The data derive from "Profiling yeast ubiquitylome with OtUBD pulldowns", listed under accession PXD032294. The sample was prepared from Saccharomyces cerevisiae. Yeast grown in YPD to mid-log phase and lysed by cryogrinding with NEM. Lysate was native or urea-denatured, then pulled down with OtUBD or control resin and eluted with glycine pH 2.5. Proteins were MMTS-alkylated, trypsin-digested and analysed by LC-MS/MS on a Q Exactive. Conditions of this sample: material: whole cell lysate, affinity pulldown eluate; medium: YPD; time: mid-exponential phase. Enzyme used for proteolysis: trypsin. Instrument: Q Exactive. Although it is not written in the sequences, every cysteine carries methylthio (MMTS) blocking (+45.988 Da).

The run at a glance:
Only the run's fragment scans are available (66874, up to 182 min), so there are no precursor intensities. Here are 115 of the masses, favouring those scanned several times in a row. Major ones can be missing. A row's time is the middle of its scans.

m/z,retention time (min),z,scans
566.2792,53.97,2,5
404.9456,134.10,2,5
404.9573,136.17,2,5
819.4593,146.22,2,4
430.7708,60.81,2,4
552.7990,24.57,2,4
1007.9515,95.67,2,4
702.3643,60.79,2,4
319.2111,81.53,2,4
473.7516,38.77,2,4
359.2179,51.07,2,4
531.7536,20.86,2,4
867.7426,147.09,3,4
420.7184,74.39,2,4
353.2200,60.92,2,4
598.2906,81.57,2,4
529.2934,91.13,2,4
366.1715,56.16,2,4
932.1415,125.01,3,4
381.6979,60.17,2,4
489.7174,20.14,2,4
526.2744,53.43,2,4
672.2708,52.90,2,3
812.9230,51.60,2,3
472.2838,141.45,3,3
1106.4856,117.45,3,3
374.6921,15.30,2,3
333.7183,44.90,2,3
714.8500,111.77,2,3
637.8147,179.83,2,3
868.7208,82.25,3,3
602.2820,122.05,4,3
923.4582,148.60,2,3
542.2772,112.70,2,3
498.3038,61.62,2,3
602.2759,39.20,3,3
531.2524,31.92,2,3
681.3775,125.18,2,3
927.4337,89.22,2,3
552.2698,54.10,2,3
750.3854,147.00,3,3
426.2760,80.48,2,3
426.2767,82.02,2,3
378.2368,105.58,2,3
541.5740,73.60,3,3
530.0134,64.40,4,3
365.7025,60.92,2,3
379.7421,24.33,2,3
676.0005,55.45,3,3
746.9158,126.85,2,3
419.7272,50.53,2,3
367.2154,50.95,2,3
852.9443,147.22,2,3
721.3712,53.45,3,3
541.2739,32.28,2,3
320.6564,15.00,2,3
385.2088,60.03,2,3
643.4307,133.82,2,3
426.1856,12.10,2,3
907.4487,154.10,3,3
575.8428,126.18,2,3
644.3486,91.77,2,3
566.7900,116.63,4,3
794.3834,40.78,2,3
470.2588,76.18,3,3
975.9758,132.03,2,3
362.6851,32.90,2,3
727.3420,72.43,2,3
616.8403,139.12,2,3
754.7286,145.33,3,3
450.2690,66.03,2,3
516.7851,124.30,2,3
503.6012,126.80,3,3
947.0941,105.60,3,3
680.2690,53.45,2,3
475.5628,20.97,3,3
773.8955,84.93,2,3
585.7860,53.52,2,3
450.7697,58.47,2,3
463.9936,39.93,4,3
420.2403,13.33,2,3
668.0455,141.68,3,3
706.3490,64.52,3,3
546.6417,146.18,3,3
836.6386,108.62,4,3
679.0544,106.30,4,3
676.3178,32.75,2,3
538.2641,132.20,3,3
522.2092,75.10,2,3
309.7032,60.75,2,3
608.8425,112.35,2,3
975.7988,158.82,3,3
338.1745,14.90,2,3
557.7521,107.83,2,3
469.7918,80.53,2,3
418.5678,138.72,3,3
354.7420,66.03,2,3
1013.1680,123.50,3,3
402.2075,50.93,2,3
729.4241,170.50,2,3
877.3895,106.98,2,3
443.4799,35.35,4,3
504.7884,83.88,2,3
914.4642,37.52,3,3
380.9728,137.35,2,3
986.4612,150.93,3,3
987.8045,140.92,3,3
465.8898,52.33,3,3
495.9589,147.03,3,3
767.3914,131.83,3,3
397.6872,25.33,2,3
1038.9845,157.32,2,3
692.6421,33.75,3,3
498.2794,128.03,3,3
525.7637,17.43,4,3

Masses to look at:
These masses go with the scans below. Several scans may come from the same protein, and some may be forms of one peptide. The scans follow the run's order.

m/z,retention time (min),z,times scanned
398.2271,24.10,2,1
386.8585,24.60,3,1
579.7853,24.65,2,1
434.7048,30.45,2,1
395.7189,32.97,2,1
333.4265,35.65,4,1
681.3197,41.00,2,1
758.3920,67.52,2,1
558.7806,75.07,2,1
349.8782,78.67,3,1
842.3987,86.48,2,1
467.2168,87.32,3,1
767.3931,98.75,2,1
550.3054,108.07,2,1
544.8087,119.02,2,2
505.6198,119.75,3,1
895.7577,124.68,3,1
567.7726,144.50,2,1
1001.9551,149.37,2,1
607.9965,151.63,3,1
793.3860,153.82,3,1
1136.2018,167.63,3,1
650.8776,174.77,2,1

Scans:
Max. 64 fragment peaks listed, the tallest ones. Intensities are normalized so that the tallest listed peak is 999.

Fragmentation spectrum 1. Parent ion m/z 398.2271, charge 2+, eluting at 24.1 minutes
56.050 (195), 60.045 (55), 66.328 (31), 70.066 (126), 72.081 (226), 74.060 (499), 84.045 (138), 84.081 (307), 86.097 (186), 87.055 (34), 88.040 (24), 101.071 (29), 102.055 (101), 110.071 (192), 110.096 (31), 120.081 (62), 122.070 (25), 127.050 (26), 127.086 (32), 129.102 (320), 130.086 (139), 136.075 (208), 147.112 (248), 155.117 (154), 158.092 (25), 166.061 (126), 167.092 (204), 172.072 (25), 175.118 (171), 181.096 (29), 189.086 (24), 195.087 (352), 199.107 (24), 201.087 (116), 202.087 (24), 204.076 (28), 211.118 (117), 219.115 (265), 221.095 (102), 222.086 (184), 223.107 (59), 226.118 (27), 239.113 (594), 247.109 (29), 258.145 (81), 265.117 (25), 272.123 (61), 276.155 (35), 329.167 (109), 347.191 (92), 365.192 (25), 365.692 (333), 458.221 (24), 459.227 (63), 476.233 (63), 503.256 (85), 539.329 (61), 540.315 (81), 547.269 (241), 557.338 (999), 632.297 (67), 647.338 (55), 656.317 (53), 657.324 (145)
Peak annotations: [(175.118, "y1"), (557.338, "y5"), (239.113, "b2"), (219.115, "b4++"), (158.092, "y1-NH3"), (539.329, "y5-H2O"), (540.315, "y5-NH3"), (74.060, "a1"), (211.118, "a2"), (70.066, "imm(P)"), (86.097, "imm(L/I)"), (110.071, "imm(H)")]
Best match: THPTIAR
Confidence: leaning, 80%
Competing matches: something unlisted - doubtful, 20%
Protein: Ribosome assembly protein SQT1 (SQT1, P35184), if the peptide is right

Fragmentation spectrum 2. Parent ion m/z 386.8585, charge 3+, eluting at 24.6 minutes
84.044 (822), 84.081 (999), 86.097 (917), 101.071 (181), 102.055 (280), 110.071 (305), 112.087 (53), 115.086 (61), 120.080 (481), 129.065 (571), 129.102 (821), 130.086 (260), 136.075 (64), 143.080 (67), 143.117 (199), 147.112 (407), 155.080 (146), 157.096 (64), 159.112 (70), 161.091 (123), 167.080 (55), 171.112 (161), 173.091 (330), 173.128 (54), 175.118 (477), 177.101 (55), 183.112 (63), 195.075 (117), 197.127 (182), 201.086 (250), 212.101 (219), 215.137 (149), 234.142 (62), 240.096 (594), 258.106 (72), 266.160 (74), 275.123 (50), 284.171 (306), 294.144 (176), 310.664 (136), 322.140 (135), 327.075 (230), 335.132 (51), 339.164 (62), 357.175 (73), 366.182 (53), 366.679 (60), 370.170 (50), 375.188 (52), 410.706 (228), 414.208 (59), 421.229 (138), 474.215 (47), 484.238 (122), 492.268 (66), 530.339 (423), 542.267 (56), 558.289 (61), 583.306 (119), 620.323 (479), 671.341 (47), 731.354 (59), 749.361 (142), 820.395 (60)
Peak annotations: [(147.112, "y1"), (284.171, "y2"), (421.229, "y3"), (492.268, "y4"), (620.323, "y6"), (310.664, "y6++"), (749.361, "y7"), (375.188, "y7++"), (820.395, "y8"), (410.706, "y8++"), (240.096, "b2"), (339.164, "b3"), (129.102, "y1-H2O"), (130.086, "y1-NH3"), (266.160, "y2-H2O"), (731.354, "y7-H2O"), (366.182, "y7-H2O++"), (366.679, "y7-NH3++"), (322.140, "b3-NH3"), (84.044, "a1"), (212.101, "a2"), (258.106, "internal-AEG"), (357.175, "internal-VAEG"), (84.081, "imm(K-NH3)"), (101.071, "imm(Q)"), (102.055, "imm(E)"), (110.071, "imm(H)")]
Best match: (pyro)-QQVAEGAAHHK
Confidence: confident, 99%
Competing matches: n/a
Protein: Myo-inositol transporter 2 (ITR2, P30606)

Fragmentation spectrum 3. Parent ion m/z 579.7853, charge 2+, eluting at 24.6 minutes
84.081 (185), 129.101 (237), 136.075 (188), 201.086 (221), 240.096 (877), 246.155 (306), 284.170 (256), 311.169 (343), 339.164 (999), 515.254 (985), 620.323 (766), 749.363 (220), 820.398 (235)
Same neutral mass as scan 2, in a different charge state and at about the same time. Shared peaks include scan 2's b2, b3, y2, y6, y7 and y8.
Peak annotations: [(284.170, "y2"), (620.323, "y6"), (749.363, "y7"), (820.398, "y8"), (240.096, "b2"), (339.164, "b3"), (129.101, "y1-H2O"), (311.169, "a3"), (201.086, "internal-AE"), (84.081, "imm(K-NH3)")]
Best match: (pyro)-QQVAEGAAHHK
Confidence: confident, 99%
Competing matches: n/a
Protein: Myo-inositol transporter 2 (ITR2, P30606)

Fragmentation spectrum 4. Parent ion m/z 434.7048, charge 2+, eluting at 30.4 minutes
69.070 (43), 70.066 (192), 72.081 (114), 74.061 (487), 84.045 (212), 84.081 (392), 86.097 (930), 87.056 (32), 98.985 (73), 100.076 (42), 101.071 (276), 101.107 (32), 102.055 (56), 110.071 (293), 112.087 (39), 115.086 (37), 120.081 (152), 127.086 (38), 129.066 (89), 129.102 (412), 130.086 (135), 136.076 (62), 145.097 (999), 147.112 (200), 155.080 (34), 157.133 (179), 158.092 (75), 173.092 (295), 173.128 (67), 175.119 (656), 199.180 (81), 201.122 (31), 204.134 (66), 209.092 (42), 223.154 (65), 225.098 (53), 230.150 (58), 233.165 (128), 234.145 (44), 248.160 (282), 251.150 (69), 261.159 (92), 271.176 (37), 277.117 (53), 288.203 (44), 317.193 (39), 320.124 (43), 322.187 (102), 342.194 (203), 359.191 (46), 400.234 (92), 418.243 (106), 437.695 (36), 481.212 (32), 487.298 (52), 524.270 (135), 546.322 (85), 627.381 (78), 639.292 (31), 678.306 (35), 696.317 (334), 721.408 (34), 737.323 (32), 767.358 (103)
Peak annotations: [(147.112, "y1"), (248.160, "y2"), (524.270, "y4"), (639.292, "y5"), (696.317, "y6"), (767.358, "y7"), (173.092, "b2"), (129.102, "y1-H2O"), (130.086, "y1-NH3"), (230.150, "y2-H2O"), (359.191, "y3-H2O"), (678.306, "y6-H2O"), (155.080, "b2-H2O"), (74.061, "a1"), (145.097, "a2"), (320.124, "internal-GDF"), (84.045, "imm(E-H2O)"), (84.081, "imm(K-NH3)"), (101.107, "imm(K)"), (102.055, "imm(E)"), (120.081, "imm(F)")]
Best match: TAGDFETK
Confidence: confident, 99%
Competing matches: n/a
Protein: Trafficking protein particle complex subunit 31 (TRS31, Q03337)

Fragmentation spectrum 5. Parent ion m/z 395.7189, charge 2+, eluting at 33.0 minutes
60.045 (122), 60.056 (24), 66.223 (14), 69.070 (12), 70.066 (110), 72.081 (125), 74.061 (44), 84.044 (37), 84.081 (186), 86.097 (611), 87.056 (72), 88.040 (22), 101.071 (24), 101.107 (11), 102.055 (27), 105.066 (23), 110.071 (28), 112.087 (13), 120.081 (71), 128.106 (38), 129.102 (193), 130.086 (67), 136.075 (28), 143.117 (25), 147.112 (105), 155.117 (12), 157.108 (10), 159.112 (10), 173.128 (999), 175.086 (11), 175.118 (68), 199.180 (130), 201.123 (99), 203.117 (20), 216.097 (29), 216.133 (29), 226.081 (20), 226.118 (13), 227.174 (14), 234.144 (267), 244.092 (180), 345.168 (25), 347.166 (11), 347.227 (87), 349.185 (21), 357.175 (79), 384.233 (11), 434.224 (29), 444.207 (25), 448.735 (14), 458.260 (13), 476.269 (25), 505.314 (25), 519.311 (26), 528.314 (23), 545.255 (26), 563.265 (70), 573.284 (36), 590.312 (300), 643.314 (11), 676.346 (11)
Peak annotations: [(147.112, "y1"), (234.144, "y2"), (347.227, "y3"), (476.269, "y4"), (590.312, "y5"), (201.123, "b2"), (444.207, "b4"), (129.102, "y1-H2O"), (130.086, "y1-NH3"), (216.133, "y2-H2O"), (458.260, "y4-H2O"), (573.284, "y5-NH3"), (60.045, "a1"), (173.128, "a2"), (216.097, "internal-NE-CO"), (226.081, "internal-NE-H2O"), (244.092, "internal-NE"), (357.175, "internal-INE"), (84.044, "imm(E-H2O)"), (84.081, "imm(K-NH3)"), (86.097, "imm(L/I)"), (87.056, "imm(N)"), (101.107, "imm(K)"), (102.055, "imm(E)")]
Best match: SINEISK
Confidence: confident, 98%
Competing matches: n/a
Protein: DNA-binding protein REB1 (REB1, P21538)

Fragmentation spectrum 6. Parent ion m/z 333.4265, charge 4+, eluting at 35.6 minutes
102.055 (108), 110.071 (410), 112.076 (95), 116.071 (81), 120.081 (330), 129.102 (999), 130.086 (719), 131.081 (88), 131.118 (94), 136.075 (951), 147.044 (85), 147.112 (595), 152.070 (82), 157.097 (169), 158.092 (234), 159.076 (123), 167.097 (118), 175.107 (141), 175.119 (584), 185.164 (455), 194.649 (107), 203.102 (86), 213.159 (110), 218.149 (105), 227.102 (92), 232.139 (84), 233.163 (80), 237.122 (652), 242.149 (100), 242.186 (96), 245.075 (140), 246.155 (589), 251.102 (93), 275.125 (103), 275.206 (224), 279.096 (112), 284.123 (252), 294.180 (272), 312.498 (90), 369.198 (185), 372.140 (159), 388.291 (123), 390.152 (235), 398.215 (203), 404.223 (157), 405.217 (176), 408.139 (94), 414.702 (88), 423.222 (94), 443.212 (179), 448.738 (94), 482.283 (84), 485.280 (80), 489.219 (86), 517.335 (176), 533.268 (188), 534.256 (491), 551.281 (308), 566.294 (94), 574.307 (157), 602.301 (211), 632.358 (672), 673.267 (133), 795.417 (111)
Peak annotations: [(175.119, "y1"), (246.155, "y2"), (167.097, "y3++"), (213.159, "b2"), (602.301, "b5"), (414.702, "b7++"), (443.212, "b8++"), (158.092, "y1-NH3"), (485.280, "y5-H2O"), (185.164, "a2"), (574.307, "a5"), (284.123, "internal-PEG"), (390.152, "internal-DHH"), (489.219, "internal-VDHH"), (102.055, "imm(E)"), (110.071, "imm(H)")]
Best match: LVDHHPEGLSAR
Confidence: confident, 99%
Competing matches: n/a
Protein: Probable proteasome subunit alpha type-7 (PRE10, P21242)

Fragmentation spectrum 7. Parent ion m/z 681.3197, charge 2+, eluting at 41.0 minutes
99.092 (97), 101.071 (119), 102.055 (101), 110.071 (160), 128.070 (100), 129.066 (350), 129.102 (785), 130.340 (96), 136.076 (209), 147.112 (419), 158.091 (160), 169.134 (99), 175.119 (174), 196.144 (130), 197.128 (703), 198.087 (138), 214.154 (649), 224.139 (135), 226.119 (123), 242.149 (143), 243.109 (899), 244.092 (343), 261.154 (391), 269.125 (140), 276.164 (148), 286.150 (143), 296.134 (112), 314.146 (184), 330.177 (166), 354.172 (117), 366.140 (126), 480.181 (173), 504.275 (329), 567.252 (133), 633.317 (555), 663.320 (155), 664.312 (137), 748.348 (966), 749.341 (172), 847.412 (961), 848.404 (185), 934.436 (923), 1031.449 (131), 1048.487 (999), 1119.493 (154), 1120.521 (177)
Peak annotations: [(175.119, "y1"), (276.164, "y2"), (504.275, "y4"), (633.317, "y5"), (748.348, "y6"), (847.412, "y7"), (934.436, "y8"), (1048.487, "y9"), (129.066, "b2"), (243.109, "b3"), (314.146, "b4"), (158.091, "y1-NH3"), (1031.449, "y9-NH3"), (296.134, "b4-H2O"), (101.071, "a2"), (286.150, "a4"), (102.055, "imm(E)")]
Best match: AGNANSVDEEVTR
Confidence: confident, 99%
Competing matches: n/a
Protein: Tyrosine-protein phosphatase YVH1 (YVH1, Q02256)

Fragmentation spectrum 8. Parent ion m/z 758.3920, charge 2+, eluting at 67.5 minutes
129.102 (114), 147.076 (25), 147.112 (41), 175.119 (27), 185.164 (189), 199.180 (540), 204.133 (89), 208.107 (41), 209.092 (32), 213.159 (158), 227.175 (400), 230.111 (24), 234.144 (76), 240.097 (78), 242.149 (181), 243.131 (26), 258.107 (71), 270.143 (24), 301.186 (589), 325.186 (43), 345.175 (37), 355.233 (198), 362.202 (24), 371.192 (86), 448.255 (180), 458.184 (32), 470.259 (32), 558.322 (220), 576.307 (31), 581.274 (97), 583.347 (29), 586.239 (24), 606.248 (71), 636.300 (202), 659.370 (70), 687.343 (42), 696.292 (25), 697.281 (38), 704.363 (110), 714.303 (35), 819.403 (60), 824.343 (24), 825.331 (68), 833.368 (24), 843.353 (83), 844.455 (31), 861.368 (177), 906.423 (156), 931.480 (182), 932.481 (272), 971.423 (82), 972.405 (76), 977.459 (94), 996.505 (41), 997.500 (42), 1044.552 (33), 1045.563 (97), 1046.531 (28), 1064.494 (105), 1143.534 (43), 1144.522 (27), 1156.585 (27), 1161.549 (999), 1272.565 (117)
Peak annotations: [(147.112, "y1"), (204.133, "y2"), (301.186, "y3"), (448.255, "y4"), (576.307, "y5"), (704.363, "y6"), (819.403, "y7"), (906.423, "y8"), (977.459, "y9"), (1064.494, "y10"), (1161.549, "y11"), (581.274, "y11++"), (227.175, "b2"), (355.233, "b3"), (129.102, "y1-H2O"), (687.343, "y6-NH3"), (1143.534, "y11-H2O"), (1144.522, "y11-NH3"), (1272.565, "y12-NH3"), (636.300, "y12-H2O++"), (199.180, "a2"), (242.149, "internal-IQ"), (458.184, "internal-PSASD"), (586.239, "internal-PSASDQ")]
Best match: IIQPSASDQQFPGK
Confidence: confident, 99%
Competing matches: n/a
Protein: Trafficking protein particle complex subunit 31 (TRS31, Q03337)

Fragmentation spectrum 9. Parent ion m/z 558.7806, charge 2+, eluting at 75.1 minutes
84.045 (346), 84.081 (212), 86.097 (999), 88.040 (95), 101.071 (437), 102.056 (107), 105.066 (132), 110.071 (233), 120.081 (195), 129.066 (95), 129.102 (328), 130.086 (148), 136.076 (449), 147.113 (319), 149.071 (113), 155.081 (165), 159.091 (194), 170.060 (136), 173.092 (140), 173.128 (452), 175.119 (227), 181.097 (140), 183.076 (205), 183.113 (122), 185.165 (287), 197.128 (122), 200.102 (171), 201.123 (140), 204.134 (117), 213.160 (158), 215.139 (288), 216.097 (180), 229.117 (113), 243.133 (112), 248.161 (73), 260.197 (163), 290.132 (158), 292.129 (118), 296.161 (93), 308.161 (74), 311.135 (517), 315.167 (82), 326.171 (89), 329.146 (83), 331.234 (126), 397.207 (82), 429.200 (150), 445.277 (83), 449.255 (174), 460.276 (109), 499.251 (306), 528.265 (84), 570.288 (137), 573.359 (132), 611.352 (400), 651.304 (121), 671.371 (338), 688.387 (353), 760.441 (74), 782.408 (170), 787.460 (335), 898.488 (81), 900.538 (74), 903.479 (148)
Peak annotations: [(147.113, "y1"), (204.134, "y2"), (445.277, "y4"), (671.371, "y6"), (129.102, "y1-H2O"), (130.086, "y1-NH3"), (315.167, "y3-NH3"), (782.408, "y7-NH3"), (290.132, "a2"), (84.045, "imm(E-H2O)"), (84.081, "imm(K-NH3)"), (86.097, "imm(L/I)"), (101.071, "imm(Q)"), (102.056, "imm(E)"), (159.091, "imm(W)")]
Best match: WMQPELQGK
Confidence: confident, 98%
Competing matches: n/a
Protein: Tyrosine-protein phosphatase YVH1 (YVH1, Q02256)

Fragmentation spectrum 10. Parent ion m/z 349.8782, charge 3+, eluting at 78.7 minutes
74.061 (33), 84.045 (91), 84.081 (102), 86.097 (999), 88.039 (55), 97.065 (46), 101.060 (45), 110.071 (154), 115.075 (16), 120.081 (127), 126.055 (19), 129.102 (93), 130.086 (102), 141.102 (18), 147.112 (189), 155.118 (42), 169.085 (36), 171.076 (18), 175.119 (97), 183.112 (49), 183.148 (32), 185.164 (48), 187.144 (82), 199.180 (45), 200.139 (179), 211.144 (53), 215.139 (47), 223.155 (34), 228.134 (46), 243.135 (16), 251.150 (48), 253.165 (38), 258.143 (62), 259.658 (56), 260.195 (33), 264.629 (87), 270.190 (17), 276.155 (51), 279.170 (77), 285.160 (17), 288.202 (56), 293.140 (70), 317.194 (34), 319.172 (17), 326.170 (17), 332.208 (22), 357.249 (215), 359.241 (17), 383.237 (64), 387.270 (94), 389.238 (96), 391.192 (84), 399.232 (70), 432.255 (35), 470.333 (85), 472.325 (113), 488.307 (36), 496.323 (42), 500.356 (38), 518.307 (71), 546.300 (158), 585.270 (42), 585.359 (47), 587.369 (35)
Peak annotations: [(147.112, "y1"), (74.061, "y1++"), (276.155, "y2"), (389.238, "y3"), (270.190, "b2"), (399.232, "b3"), (546.300, "b4"), (129.102, "y1-H2O"), (130.086, "y1-NH3"), (258.143, "y2-H2O"), (253.165, "b2-NH3"), (518.307, "a4"), (84.045, "imm(E-H2O)"), (84.081, "imm(K-NH3)"), (86.097, "imm(L/I)"), (120.081, "imm(F)")]
Best match: LREFILEK
Confidence: confident, 99%
Competing matches: n/a
Protein: ATP-dependent helicase HRQ1 (HRQ1, Q05549)

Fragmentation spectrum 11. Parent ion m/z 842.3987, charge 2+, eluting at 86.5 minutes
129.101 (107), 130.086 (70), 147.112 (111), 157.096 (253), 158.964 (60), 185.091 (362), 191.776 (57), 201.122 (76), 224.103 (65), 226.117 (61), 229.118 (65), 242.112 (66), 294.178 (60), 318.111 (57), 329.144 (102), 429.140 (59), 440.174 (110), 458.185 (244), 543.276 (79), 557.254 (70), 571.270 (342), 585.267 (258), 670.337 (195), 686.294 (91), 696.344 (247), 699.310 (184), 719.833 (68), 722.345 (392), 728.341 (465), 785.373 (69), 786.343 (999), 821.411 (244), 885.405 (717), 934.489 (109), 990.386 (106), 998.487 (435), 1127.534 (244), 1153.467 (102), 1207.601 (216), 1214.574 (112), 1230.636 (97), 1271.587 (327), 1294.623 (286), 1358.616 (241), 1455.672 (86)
Peak annotations: [(147.112, "y1"), (294.178, "y2"), (585.267, "y5"), (699.310, "y6"), (786.343, "y7"), (885.405, "y8"), (998.487, "y9"), (1127.534, "y10"), (1214.574, "y11"), (1271.587, "y12"), (1358.616, "y13"), (1455.672, "y14"), (728.341, "y14++"), (229.118, "b2"), (557.254, "b6"), (686.294, "b7"), (129.101, "y1-H2O"), (130.086, "y1-NH3"), (722.345, "y7-CH4SO"), (821.411, "y8-CH4SO"), (934.489, "y9-CH4SO"), (1294.623, "y13-CH4SO"), (696.344, "y14-CH4SO++"), (719.833, "y14-NH3++"), (201.122, "a2"), (157.096, "internal-PS-CO"), (185.091, "internal-PS"), (224.103, "internal-PSG-H2O"), (242.112, "internal-PSG"), (329.144, "internal-PSGS"), (458.185, "internal-PSGSE"), (571.270, "internal-PSGSEL")]
Best match: LDPSGSELVSNSGM(ox)FK
Confidence: confident, 99%
Competing matches: n/a
Protein: Tyrosine-protein phosphatase YVH1 (YVH1, Q02256)

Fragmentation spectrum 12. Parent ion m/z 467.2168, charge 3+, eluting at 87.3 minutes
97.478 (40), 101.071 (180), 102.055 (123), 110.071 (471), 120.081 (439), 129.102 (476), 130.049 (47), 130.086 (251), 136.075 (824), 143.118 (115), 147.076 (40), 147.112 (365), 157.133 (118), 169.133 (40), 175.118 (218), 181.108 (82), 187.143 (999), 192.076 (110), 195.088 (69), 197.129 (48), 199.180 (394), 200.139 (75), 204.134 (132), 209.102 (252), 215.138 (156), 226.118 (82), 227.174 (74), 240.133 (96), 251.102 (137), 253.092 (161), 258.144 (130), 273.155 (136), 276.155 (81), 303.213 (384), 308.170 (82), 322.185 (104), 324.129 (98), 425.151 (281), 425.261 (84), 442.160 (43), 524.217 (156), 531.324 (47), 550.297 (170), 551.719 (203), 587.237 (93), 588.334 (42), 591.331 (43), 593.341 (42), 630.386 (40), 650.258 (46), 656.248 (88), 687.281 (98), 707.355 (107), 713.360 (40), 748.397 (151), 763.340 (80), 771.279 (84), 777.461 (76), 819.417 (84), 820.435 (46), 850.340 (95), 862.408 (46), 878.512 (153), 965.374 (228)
Peak annotations: [(147.112, "y1"), (276.155, "y2"), (425.151, "y3"), (524.217, "y4"), (687.281, "y5"), (850.340, "y6"), (965.374, "y7"), (551.719, "y8++"), (587.237, "y9++"), (227.174, "b2"), (550.297, "b5"), (713.360, "b6"), (129.102, "y1-H2O"), (130.086, "y1-NH3"), (258.144, "y2-H2O"), (199.180, "a2"), (322.185, "internal-LAH"), (324.129, "internal-AHD"), (442.160, "internal-DYY"), (102.055, "imm(E)"), (110.071, "imm(H)"), (136.075, "imm(Y)")]
Best match: LLAHDYYVCEK
Confidence: confident, 99%
Competing matches: n/a
Protein: mRNA-capping enzyme subunit alpha (CEG1, Q01159)

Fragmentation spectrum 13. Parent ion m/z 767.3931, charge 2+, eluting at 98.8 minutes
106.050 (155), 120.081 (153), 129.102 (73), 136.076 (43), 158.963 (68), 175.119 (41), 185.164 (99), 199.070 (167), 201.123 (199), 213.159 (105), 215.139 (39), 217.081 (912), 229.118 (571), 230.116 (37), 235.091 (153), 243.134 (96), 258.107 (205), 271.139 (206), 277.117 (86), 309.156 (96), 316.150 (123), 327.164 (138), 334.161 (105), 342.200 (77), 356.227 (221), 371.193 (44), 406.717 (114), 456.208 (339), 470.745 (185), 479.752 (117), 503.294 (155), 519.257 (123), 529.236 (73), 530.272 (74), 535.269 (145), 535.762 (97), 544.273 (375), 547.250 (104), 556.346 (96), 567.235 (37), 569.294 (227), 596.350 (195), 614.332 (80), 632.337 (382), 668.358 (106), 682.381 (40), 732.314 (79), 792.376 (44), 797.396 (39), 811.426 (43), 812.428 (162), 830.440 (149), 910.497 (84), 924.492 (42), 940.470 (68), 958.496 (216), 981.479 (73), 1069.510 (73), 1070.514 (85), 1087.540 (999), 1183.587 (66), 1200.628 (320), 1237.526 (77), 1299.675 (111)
Peak annotations: [(106.050, "y1"), (235.091, "y2"), (334.161, "y3"), (356.227, "b2"), (503.294, "b3"), (632.337, "b4"), (830.440, "b6"), (958.496, "b7"), (479.752, "b7++"), (1087.540, "b8"), (544.273, "b8++"), (1200.628, "b9"), (1299.675, "b10"), (217.081, "y2-H2O"), (316.150, "y3-H2O"), (614.332, "b4-H2O"), (812.428, "b6-H2O"), (406.717, "b6-H2O++"), (470.745, "b7-H2O++"), (1070.514, "b8-NH3"), (535.269, "b8-H2O++"), (535.762, "b8-NH3++"), (1183.587, "b9-NH3"), (185.164, "internal-IV-CO"), (201.123, "internal-VE-CO"), (213.159, "internal-IV"), (215.139, "internal-EI-CO"), (229.118, "internal-VE"), (243.134, "internal-EI"), (258.107, "internal-QE"), (277.117, "internal-FE"), (309.156, "internal-PTQ-H2O"), (327.164, "internal-PTQ"), (342.200, "internal-EIV"), (371.193, "internal-QEI"), (456.208, "internal-EPTQ"), (519.257, "internal-K(gg)FE"), (569.294, "internal-PTQEI"), (668.358, "internal-PTQEIV"), (120.081, "imm(F)")]
Best match: LK(gg)FEPTQEIVES
Confidence: leaning, 75%
Competing matches: something unlisted - doubtful, 25%
Protein: Myo-inositol transporter 2 (ITR2, P30606), if the peptide is right

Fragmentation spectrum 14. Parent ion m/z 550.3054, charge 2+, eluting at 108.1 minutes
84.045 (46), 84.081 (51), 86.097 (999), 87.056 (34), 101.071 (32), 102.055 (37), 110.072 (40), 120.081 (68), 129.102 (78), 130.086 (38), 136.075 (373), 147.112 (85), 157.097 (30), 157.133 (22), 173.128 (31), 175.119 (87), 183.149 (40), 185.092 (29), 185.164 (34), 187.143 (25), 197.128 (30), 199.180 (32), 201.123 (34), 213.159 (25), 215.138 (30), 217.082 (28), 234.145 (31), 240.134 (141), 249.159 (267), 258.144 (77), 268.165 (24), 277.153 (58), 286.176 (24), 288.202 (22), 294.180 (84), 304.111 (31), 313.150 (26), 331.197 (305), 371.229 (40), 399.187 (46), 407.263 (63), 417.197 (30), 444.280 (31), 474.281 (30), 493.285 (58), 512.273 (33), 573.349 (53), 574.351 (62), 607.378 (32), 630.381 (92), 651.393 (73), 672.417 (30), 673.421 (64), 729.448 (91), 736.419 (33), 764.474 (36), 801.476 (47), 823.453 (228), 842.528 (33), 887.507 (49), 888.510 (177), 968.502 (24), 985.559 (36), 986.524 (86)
Peak annotations: [(147.112, "y1"), (294.180, "y2"), (407.263, "y3"), (607.378, "y5"), (736.419, "y6"), (823.453, "y7"), (986.524, "y8"), (277.153, "b2"), (129.102, "y1-H2O"), (130.086, "y1-NH3"), (968.502, "y8-H2O"), (249.159, "a2"), (173.128, "internal-SL-CO"), (201.123, "internal-SL"), (217.082, "internal-SE"), (304.111, "internal-SES"), (417.197, "internal-SESL"), (84.045, "imm(E-H2O)"), (84.081, "imm(K-NH3)"), (86.097, "imm(L/I)"), (102.055, "imm(E)"), (120.081, "imm(F)"), (136.075, "imm(Y)")]
Best match: IYSESLLFK
Confidence: confident, 99%
Competing matches: n/a
Protein: Trafficking protein particle complex subunit 31 (TRS31, Q03337)
Further peaks fit a co-eluting peptide: GSILVSVIPSK/2 at m/z 550.34, with y2 234.145, b3 258.144, y3 331.197, b4 371.229, y4 444.280, y6 630.381, y7 729.448, y8 842.528

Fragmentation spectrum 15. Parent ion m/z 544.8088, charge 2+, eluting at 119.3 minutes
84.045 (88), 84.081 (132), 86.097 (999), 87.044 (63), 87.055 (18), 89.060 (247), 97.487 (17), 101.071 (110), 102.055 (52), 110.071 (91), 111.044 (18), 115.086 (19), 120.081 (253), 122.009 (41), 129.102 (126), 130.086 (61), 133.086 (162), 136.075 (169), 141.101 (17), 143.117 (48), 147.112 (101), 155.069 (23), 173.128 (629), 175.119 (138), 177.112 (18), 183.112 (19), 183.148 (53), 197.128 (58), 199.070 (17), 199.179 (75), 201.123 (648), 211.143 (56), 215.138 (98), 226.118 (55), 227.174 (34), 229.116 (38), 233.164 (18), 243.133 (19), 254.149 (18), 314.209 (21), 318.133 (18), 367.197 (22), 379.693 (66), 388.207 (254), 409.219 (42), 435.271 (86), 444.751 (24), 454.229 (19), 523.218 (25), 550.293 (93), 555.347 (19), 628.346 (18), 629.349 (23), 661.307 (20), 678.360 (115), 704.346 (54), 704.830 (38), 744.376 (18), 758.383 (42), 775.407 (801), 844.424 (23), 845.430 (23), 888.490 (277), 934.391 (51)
Peak annotations: [(175.119, "y1"), (435.271, "y3"), (550.293, "y4"), (678.360, "y5"), (775.407, "y6"), (388.207, "y6++"), (888.490, "y7"), (444.751, "y7++"), (201.123, "b2"), (314.209, "b3"), (758.383, "y6-NH3"), (379.693, "y6-NH3++"), (183.112, "b2-H2O"), (173.128, "a2"), (183.148, "internal-LP-CO"), (211.143, "internal-LP"), (226.118, "internal-PQ"), (229.116, "internal-DL"), (454.229, "internal-LPQD"), (84.045, "imm(Q-NH3)"), (86.097, "imm(L/I)"), (101.071, "imm(Q)"), (120.081, "imm(F)")]
Best match: TVLPQDLFR
Confidence: confident, 99%
Competing matches: n/a
Protein: Protein COS6 (COS6, P53344)

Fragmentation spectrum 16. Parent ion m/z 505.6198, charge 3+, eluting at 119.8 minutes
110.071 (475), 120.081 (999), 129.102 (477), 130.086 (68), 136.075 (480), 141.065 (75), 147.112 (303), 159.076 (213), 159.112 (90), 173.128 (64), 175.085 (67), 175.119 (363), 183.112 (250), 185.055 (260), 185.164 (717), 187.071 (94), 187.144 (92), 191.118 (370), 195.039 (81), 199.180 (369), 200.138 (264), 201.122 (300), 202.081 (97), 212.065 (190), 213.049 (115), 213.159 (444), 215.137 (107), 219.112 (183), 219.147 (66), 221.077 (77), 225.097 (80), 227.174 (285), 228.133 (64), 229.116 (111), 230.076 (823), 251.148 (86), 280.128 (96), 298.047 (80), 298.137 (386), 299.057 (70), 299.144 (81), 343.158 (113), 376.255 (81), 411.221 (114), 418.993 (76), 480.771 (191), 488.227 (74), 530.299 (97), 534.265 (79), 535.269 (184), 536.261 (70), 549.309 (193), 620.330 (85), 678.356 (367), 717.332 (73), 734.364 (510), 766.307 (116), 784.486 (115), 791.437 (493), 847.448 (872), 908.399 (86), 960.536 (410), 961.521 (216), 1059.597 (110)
Peak annotations: [(147.112, "y1"), (376.255, "y3"), (620.330, "y5"), (734.364, "y6"), (847.448, "y7"), (960.536, "y8"), (480.771, "y8++"), (1059.597, "y9"), (530.299, "y9++"), (230.076, "b2"), (343.158, "b3"), (129.102, "y1-H2O"), (130.086, "y1-NH3"), (717.332, "y6-NH3"), (212.065, "b2-H2O"), (213.049, "b2-NH3"), (202.081, "a2")]
Best match: DNILVIINDETKK
Confidence: confident, 99%
Competing matches: n/a
Protein: Vacuolar protein sorting-associated protein 41 (VPS41, P38959)

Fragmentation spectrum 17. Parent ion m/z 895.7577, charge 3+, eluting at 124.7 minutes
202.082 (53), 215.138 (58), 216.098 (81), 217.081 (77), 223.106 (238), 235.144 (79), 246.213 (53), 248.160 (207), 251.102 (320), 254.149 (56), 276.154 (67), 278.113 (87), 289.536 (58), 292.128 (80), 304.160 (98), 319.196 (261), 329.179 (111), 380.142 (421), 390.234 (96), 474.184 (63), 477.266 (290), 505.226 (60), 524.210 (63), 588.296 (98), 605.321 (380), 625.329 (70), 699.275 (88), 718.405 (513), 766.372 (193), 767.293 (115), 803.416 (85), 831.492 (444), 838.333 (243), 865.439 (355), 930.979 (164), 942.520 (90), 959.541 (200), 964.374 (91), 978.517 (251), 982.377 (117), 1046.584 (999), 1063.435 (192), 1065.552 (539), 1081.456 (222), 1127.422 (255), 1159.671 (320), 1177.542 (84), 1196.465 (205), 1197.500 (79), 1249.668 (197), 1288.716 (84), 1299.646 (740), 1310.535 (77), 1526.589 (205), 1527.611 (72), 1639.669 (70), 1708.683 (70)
Peak annotations: [(248.160, "y2"), (319.196, "y3"), (390.234, "y4"), (477.266, "y5"), (605.321, "y6"), (718.405, "y7"), (831.492, "y8"), (959.541, "y9"), (1046.584, "y10"), (1159.671, "y11"), (1288.716, "y12"), (524.210, "b5"), (767.293, "b7"), (838.333, "b8"), (982.377, "b10"), (1081.456, "b11"), (1196.465, "b12"), (1310.535, "b13"), (699.275, "b14++"), (1526.589, "b15"), (1639.669, "b16"), (588.296, "y6-NH3"), (942.520, "y9-NH3"), (964.374, "b10-H2O"), (1063.435, "b11-H2O"), (1708.683, "b17-H2O"), (202.082, "internal-NS"), (216.098, "internal-SQ"), (217.081, "internal-SE"), (329.179, "internal-ISQ")]
Best match: SPSHDNEAGSVDNSEISQLLQSAATK
Confidence: confident, 99%
Competing matches: n/a
Protein: DNA-binding protein REB1 (REB1, P21538)

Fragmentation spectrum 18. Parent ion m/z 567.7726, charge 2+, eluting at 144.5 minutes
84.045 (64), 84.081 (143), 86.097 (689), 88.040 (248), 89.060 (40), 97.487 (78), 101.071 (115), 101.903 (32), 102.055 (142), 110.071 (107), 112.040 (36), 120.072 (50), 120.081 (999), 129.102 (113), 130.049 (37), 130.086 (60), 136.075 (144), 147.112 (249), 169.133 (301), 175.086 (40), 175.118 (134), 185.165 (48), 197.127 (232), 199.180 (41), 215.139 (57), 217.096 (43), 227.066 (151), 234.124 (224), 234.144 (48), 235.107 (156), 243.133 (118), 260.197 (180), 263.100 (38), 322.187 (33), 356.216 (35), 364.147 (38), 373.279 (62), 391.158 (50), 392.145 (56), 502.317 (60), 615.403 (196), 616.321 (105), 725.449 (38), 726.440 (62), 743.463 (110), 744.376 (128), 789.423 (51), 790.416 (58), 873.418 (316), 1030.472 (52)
Peak annotations: [(175.118, "y1"), (322.187, "y2"), (616.321, "y4"), (744.376, "y5"), (873.418, "y6"), (391.158, "b3"), (234.124, "a2"), (84.045, "imm(E-H2O)"), (101.071, "imm(Q)"), (102.055, "imm(E)"), (120.081, "imm(F)")]
Best match: NFEQFFFR
Confidence: confident, 98%
Competing matches: n/a
Protein: ATP-dependent helicase HRQ1 (HRQ1, Q05549)

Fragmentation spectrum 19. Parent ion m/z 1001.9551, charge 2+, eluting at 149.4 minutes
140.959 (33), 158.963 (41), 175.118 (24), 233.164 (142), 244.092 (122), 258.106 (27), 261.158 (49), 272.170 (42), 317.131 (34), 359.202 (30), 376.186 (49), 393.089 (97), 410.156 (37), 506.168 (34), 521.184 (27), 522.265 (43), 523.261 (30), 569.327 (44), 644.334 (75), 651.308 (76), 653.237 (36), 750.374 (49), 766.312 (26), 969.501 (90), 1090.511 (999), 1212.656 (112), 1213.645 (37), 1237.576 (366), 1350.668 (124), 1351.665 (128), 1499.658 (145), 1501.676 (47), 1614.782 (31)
Peak annotations: [(175.118, "y1"), (272.170, "y2"), (359.202, "y3"), (522.265, "y4"), (651.308, "y5"), (750.374, "y6"), (1090.511, "y9"), (1237.576, "y10"), (1350.668, "y11"), (1499.658, "y12"), (261.158, "b2"), (376.186, "b3"), (653.237, "b5"), (233.164, "a2"), (244.092, "internal-DQ"), (393.089, "internal-DQC"), (410.156, "internal-CLF"), (506.168, "internal-IDQC"), (1351.665, "y11 13C")]
Best match: FIDQCLFPNEVEYSPR
Confidence: confident, 99%
Competing matches: n/a
Protein: Tyrosine-protein phosphatase YVH1 (YVH1, Q02256)

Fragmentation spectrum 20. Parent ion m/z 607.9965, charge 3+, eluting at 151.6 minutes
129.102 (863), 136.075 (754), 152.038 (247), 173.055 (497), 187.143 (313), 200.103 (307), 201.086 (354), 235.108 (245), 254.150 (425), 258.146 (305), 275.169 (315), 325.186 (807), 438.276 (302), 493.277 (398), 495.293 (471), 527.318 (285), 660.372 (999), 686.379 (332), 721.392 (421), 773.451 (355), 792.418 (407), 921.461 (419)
Peak annotations: [(275.169, "y2"), (493.277, "y4"), (721.392, "y6"), (792.418, "y7"), (921.461, "y8"), (660.372, "b6"), (773.451, "b7"), (129.102, "y1-H2O"), (258.146, "y2-NH3")]
Best match: FVKGDLLQEAIDFAQK
Confidence: fairly confident, 90%
Competing matches: n/a
Protein: Probable proteasome subunit alpha type-7 (PRE10, P21242)

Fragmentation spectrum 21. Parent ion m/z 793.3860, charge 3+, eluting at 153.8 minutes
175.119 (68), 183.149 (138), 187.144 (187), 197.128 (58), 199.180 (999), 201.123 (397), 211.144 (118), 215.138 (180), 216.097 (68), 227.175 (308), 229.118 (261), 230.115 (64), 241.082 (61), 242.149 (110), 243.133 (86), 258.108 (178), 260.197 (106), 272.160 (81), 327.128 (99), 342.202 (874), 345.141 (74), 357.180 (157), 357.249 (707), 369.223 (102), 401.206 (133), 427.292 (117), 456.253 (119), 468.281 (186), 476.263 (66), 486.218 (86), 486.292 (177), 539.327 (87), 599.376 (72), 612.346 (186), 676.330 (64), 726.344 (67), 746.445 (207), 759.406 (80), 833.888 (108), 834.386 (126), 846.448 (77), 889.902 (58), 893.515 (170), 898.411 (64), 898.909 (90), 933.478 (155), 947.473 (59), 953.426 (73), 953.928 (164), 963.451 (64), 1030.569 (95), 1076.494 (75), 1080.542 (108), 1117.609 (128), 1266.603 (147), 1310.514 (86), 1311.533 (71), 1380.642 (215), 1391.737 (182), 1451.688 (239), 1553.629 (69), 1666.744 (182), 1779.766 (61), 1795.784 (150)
Peak annotations: [(260.197, "y2"), (357.249, "y3"), (486.292, "y4"), (599.376, "y5"), (746.445, "y6"), (893.515, "y7"), (1030.569, "y8"), (1117.609, "y9"), (1266.603, "y10"), (1380.642, "y11"), (1451.688, "y12"), (726.344, "y12++"), (833.888, "y14++"), (898.411, "y15++"), (1076.494, "y18++"), (227.175, "b2"), (342.202, "b3"), (1779.766, "b15"), (468.281, "y4-H2O"), (889.902, "y15-NH3++"), (953.426, "y16-H2O++"), (953.928, "y16-NH3++"), (199.180, "a2"), (183.149, "internal-PL-CO"), (201.123, "internal-ID-CO"), (211.144, "internal-PL"), (215.138, "internal-IE-CO"), (216.097, "internal-SQ"), (229.118, "internal-ID"), (230.115, "internal-QE-CO"), (242.149, "internal-IQ"), (243.133, "internal-IE"), (258.108, "internal-QE"), (327.128, "internal-QES-H2O"), (345.141, "internal-QES"), (486.218, "internal-DIQE"), (834.386, "y14++ 13C"), (898.909, "y15++ 13C")]
Best match: IIDIQESQANCSHFFIEPLK
Confidence: confident, 99%
Competing matches: n/a
Protein: Tyrosine-protein phosphatase YVH1 (YVH1, Q02256)

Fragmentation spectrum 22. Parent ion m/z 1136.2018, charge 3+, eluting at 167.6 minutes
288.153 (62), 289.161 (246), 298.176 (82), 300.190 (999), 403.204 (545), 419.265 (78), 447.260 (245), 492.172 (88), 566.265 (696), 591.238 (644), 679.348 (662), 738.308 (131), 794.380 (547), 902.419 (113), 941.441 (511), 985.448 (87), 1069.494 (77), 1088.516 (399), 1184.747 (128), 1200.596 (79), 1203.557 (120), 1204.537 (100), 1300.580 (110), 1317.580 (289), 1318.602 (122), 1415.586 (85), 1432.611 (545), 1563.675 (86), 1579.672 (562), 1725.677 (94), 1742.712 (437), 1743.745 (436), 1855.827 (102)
Peak annotations: none made
Best match: no reliable match

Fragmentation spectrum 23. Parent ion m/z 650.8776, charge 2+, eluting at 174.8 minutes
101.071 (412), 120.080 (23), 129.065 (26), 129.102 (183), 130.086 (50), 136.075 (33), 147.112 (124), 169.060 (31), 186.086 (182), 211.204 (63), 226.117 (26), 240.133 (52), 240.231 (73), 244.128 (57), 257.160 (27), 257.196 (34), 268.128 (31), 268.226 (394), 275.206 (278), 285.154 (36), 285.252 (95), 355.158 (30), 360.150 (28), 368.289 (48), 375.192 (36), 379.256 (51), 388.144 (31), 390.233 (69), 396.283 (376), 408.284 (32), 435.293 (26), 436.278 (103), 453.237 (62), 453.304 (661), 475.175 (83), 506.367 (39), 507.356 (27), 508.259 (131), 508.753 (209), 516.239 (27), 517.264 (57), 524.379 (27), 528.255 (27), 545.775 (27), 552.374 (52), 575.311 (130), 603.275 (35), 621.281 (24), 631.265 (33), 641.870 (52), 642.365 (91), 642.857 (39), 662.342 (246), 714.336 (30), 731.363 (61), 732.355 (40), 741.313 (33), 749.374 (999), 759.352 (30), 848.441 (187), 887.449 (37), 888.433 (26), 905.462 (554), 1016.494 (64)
Peak annotations: none made
Best match: unidentified

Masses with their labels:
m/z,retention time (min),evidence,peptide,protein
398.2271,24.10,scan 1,THPTIAR (uncertain),"SQT1, if the peptide is right"
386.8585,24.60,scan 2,(pyro)-QQVAEGAAHHK,ITR2
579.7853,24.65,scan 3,(pyro)-QQVAEGAAHHK,ITR2
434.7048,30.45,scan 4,TAGDFETK,TRS31
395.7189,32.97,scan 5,SINEISK,REB1
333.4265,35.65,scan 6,LVDHHPEGLSAR,PRE10
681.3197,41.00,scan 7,AGNANSVDEEVTR,YVH1
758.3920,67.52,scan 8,IIQPSASDQQFPGK,TRS31
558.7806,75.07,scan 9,WMQPELQGK,YVH1
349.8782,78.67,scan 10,LREFILEK,HRQ1
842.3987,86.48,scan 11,LDPSGSELVSNSGM(ox)FK,YVH1
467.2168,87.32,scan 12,LLAHDYYVCEK,CEG1
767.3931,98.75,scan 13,LK(gg)FEPTQEIVES (uncertain),"ITR2, if the peptide is right"
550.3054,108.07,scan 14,IYSESLLFK,TRS31
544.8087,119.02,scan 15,TVLPQDLFR,COS6
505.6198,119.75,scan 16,DNILVIINDETKK,VPS41
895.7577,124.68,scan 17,SPSHDNEAGSVDNSEISQLLQSAATK,REB1
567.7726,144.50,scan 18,NFEQFFFR,HRQ1
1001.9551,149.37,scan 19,FIDQCLFPNEVEYSPR,YVH1
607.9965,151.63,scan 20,FVKGDLLQEAIDFAQK,PRE10
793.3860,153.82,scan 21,IIDIQESQANCSHFFIEPLK,YVH1
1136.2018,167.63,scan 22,unassigned,-
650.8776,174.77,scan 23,unassigned,-

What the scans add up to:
- Scans 4, 8 and 14: 3 peptides of Trafficking protein particle complex subunit 31 (TRS31, Q03337). These scans cover residues 5-18, 45-53 and 79-86 of its 283 residues.
- Scans 5 and 17: 2 peptides of DNA-binding protein REB1 (REB1, P21538). These scans cover residues 355-380 and 788-794 of its 810 residues.
- Scans 6 and 20: 2 peptides of Probable proteasome subunit alpha type-7 (PRE10, P21242). These scans cover residues 179-190 and 230-245 of its 288 residues.
- Scans 7, 9, 11, 19 and 21: 5 peptides of Tyrosine-protein phosphatase YVH1 (YVH1, Q02256). These scans cover residues 2-14, 85-100, 193-208 and 270-298 of its 364 residues.
- Scans 10 and 18: 2 peptides of ATP-dependent helicase HRQ1 (HRQ1, Q05549). These scans cover residues 25-32 and 178-185 of its 1077 residues.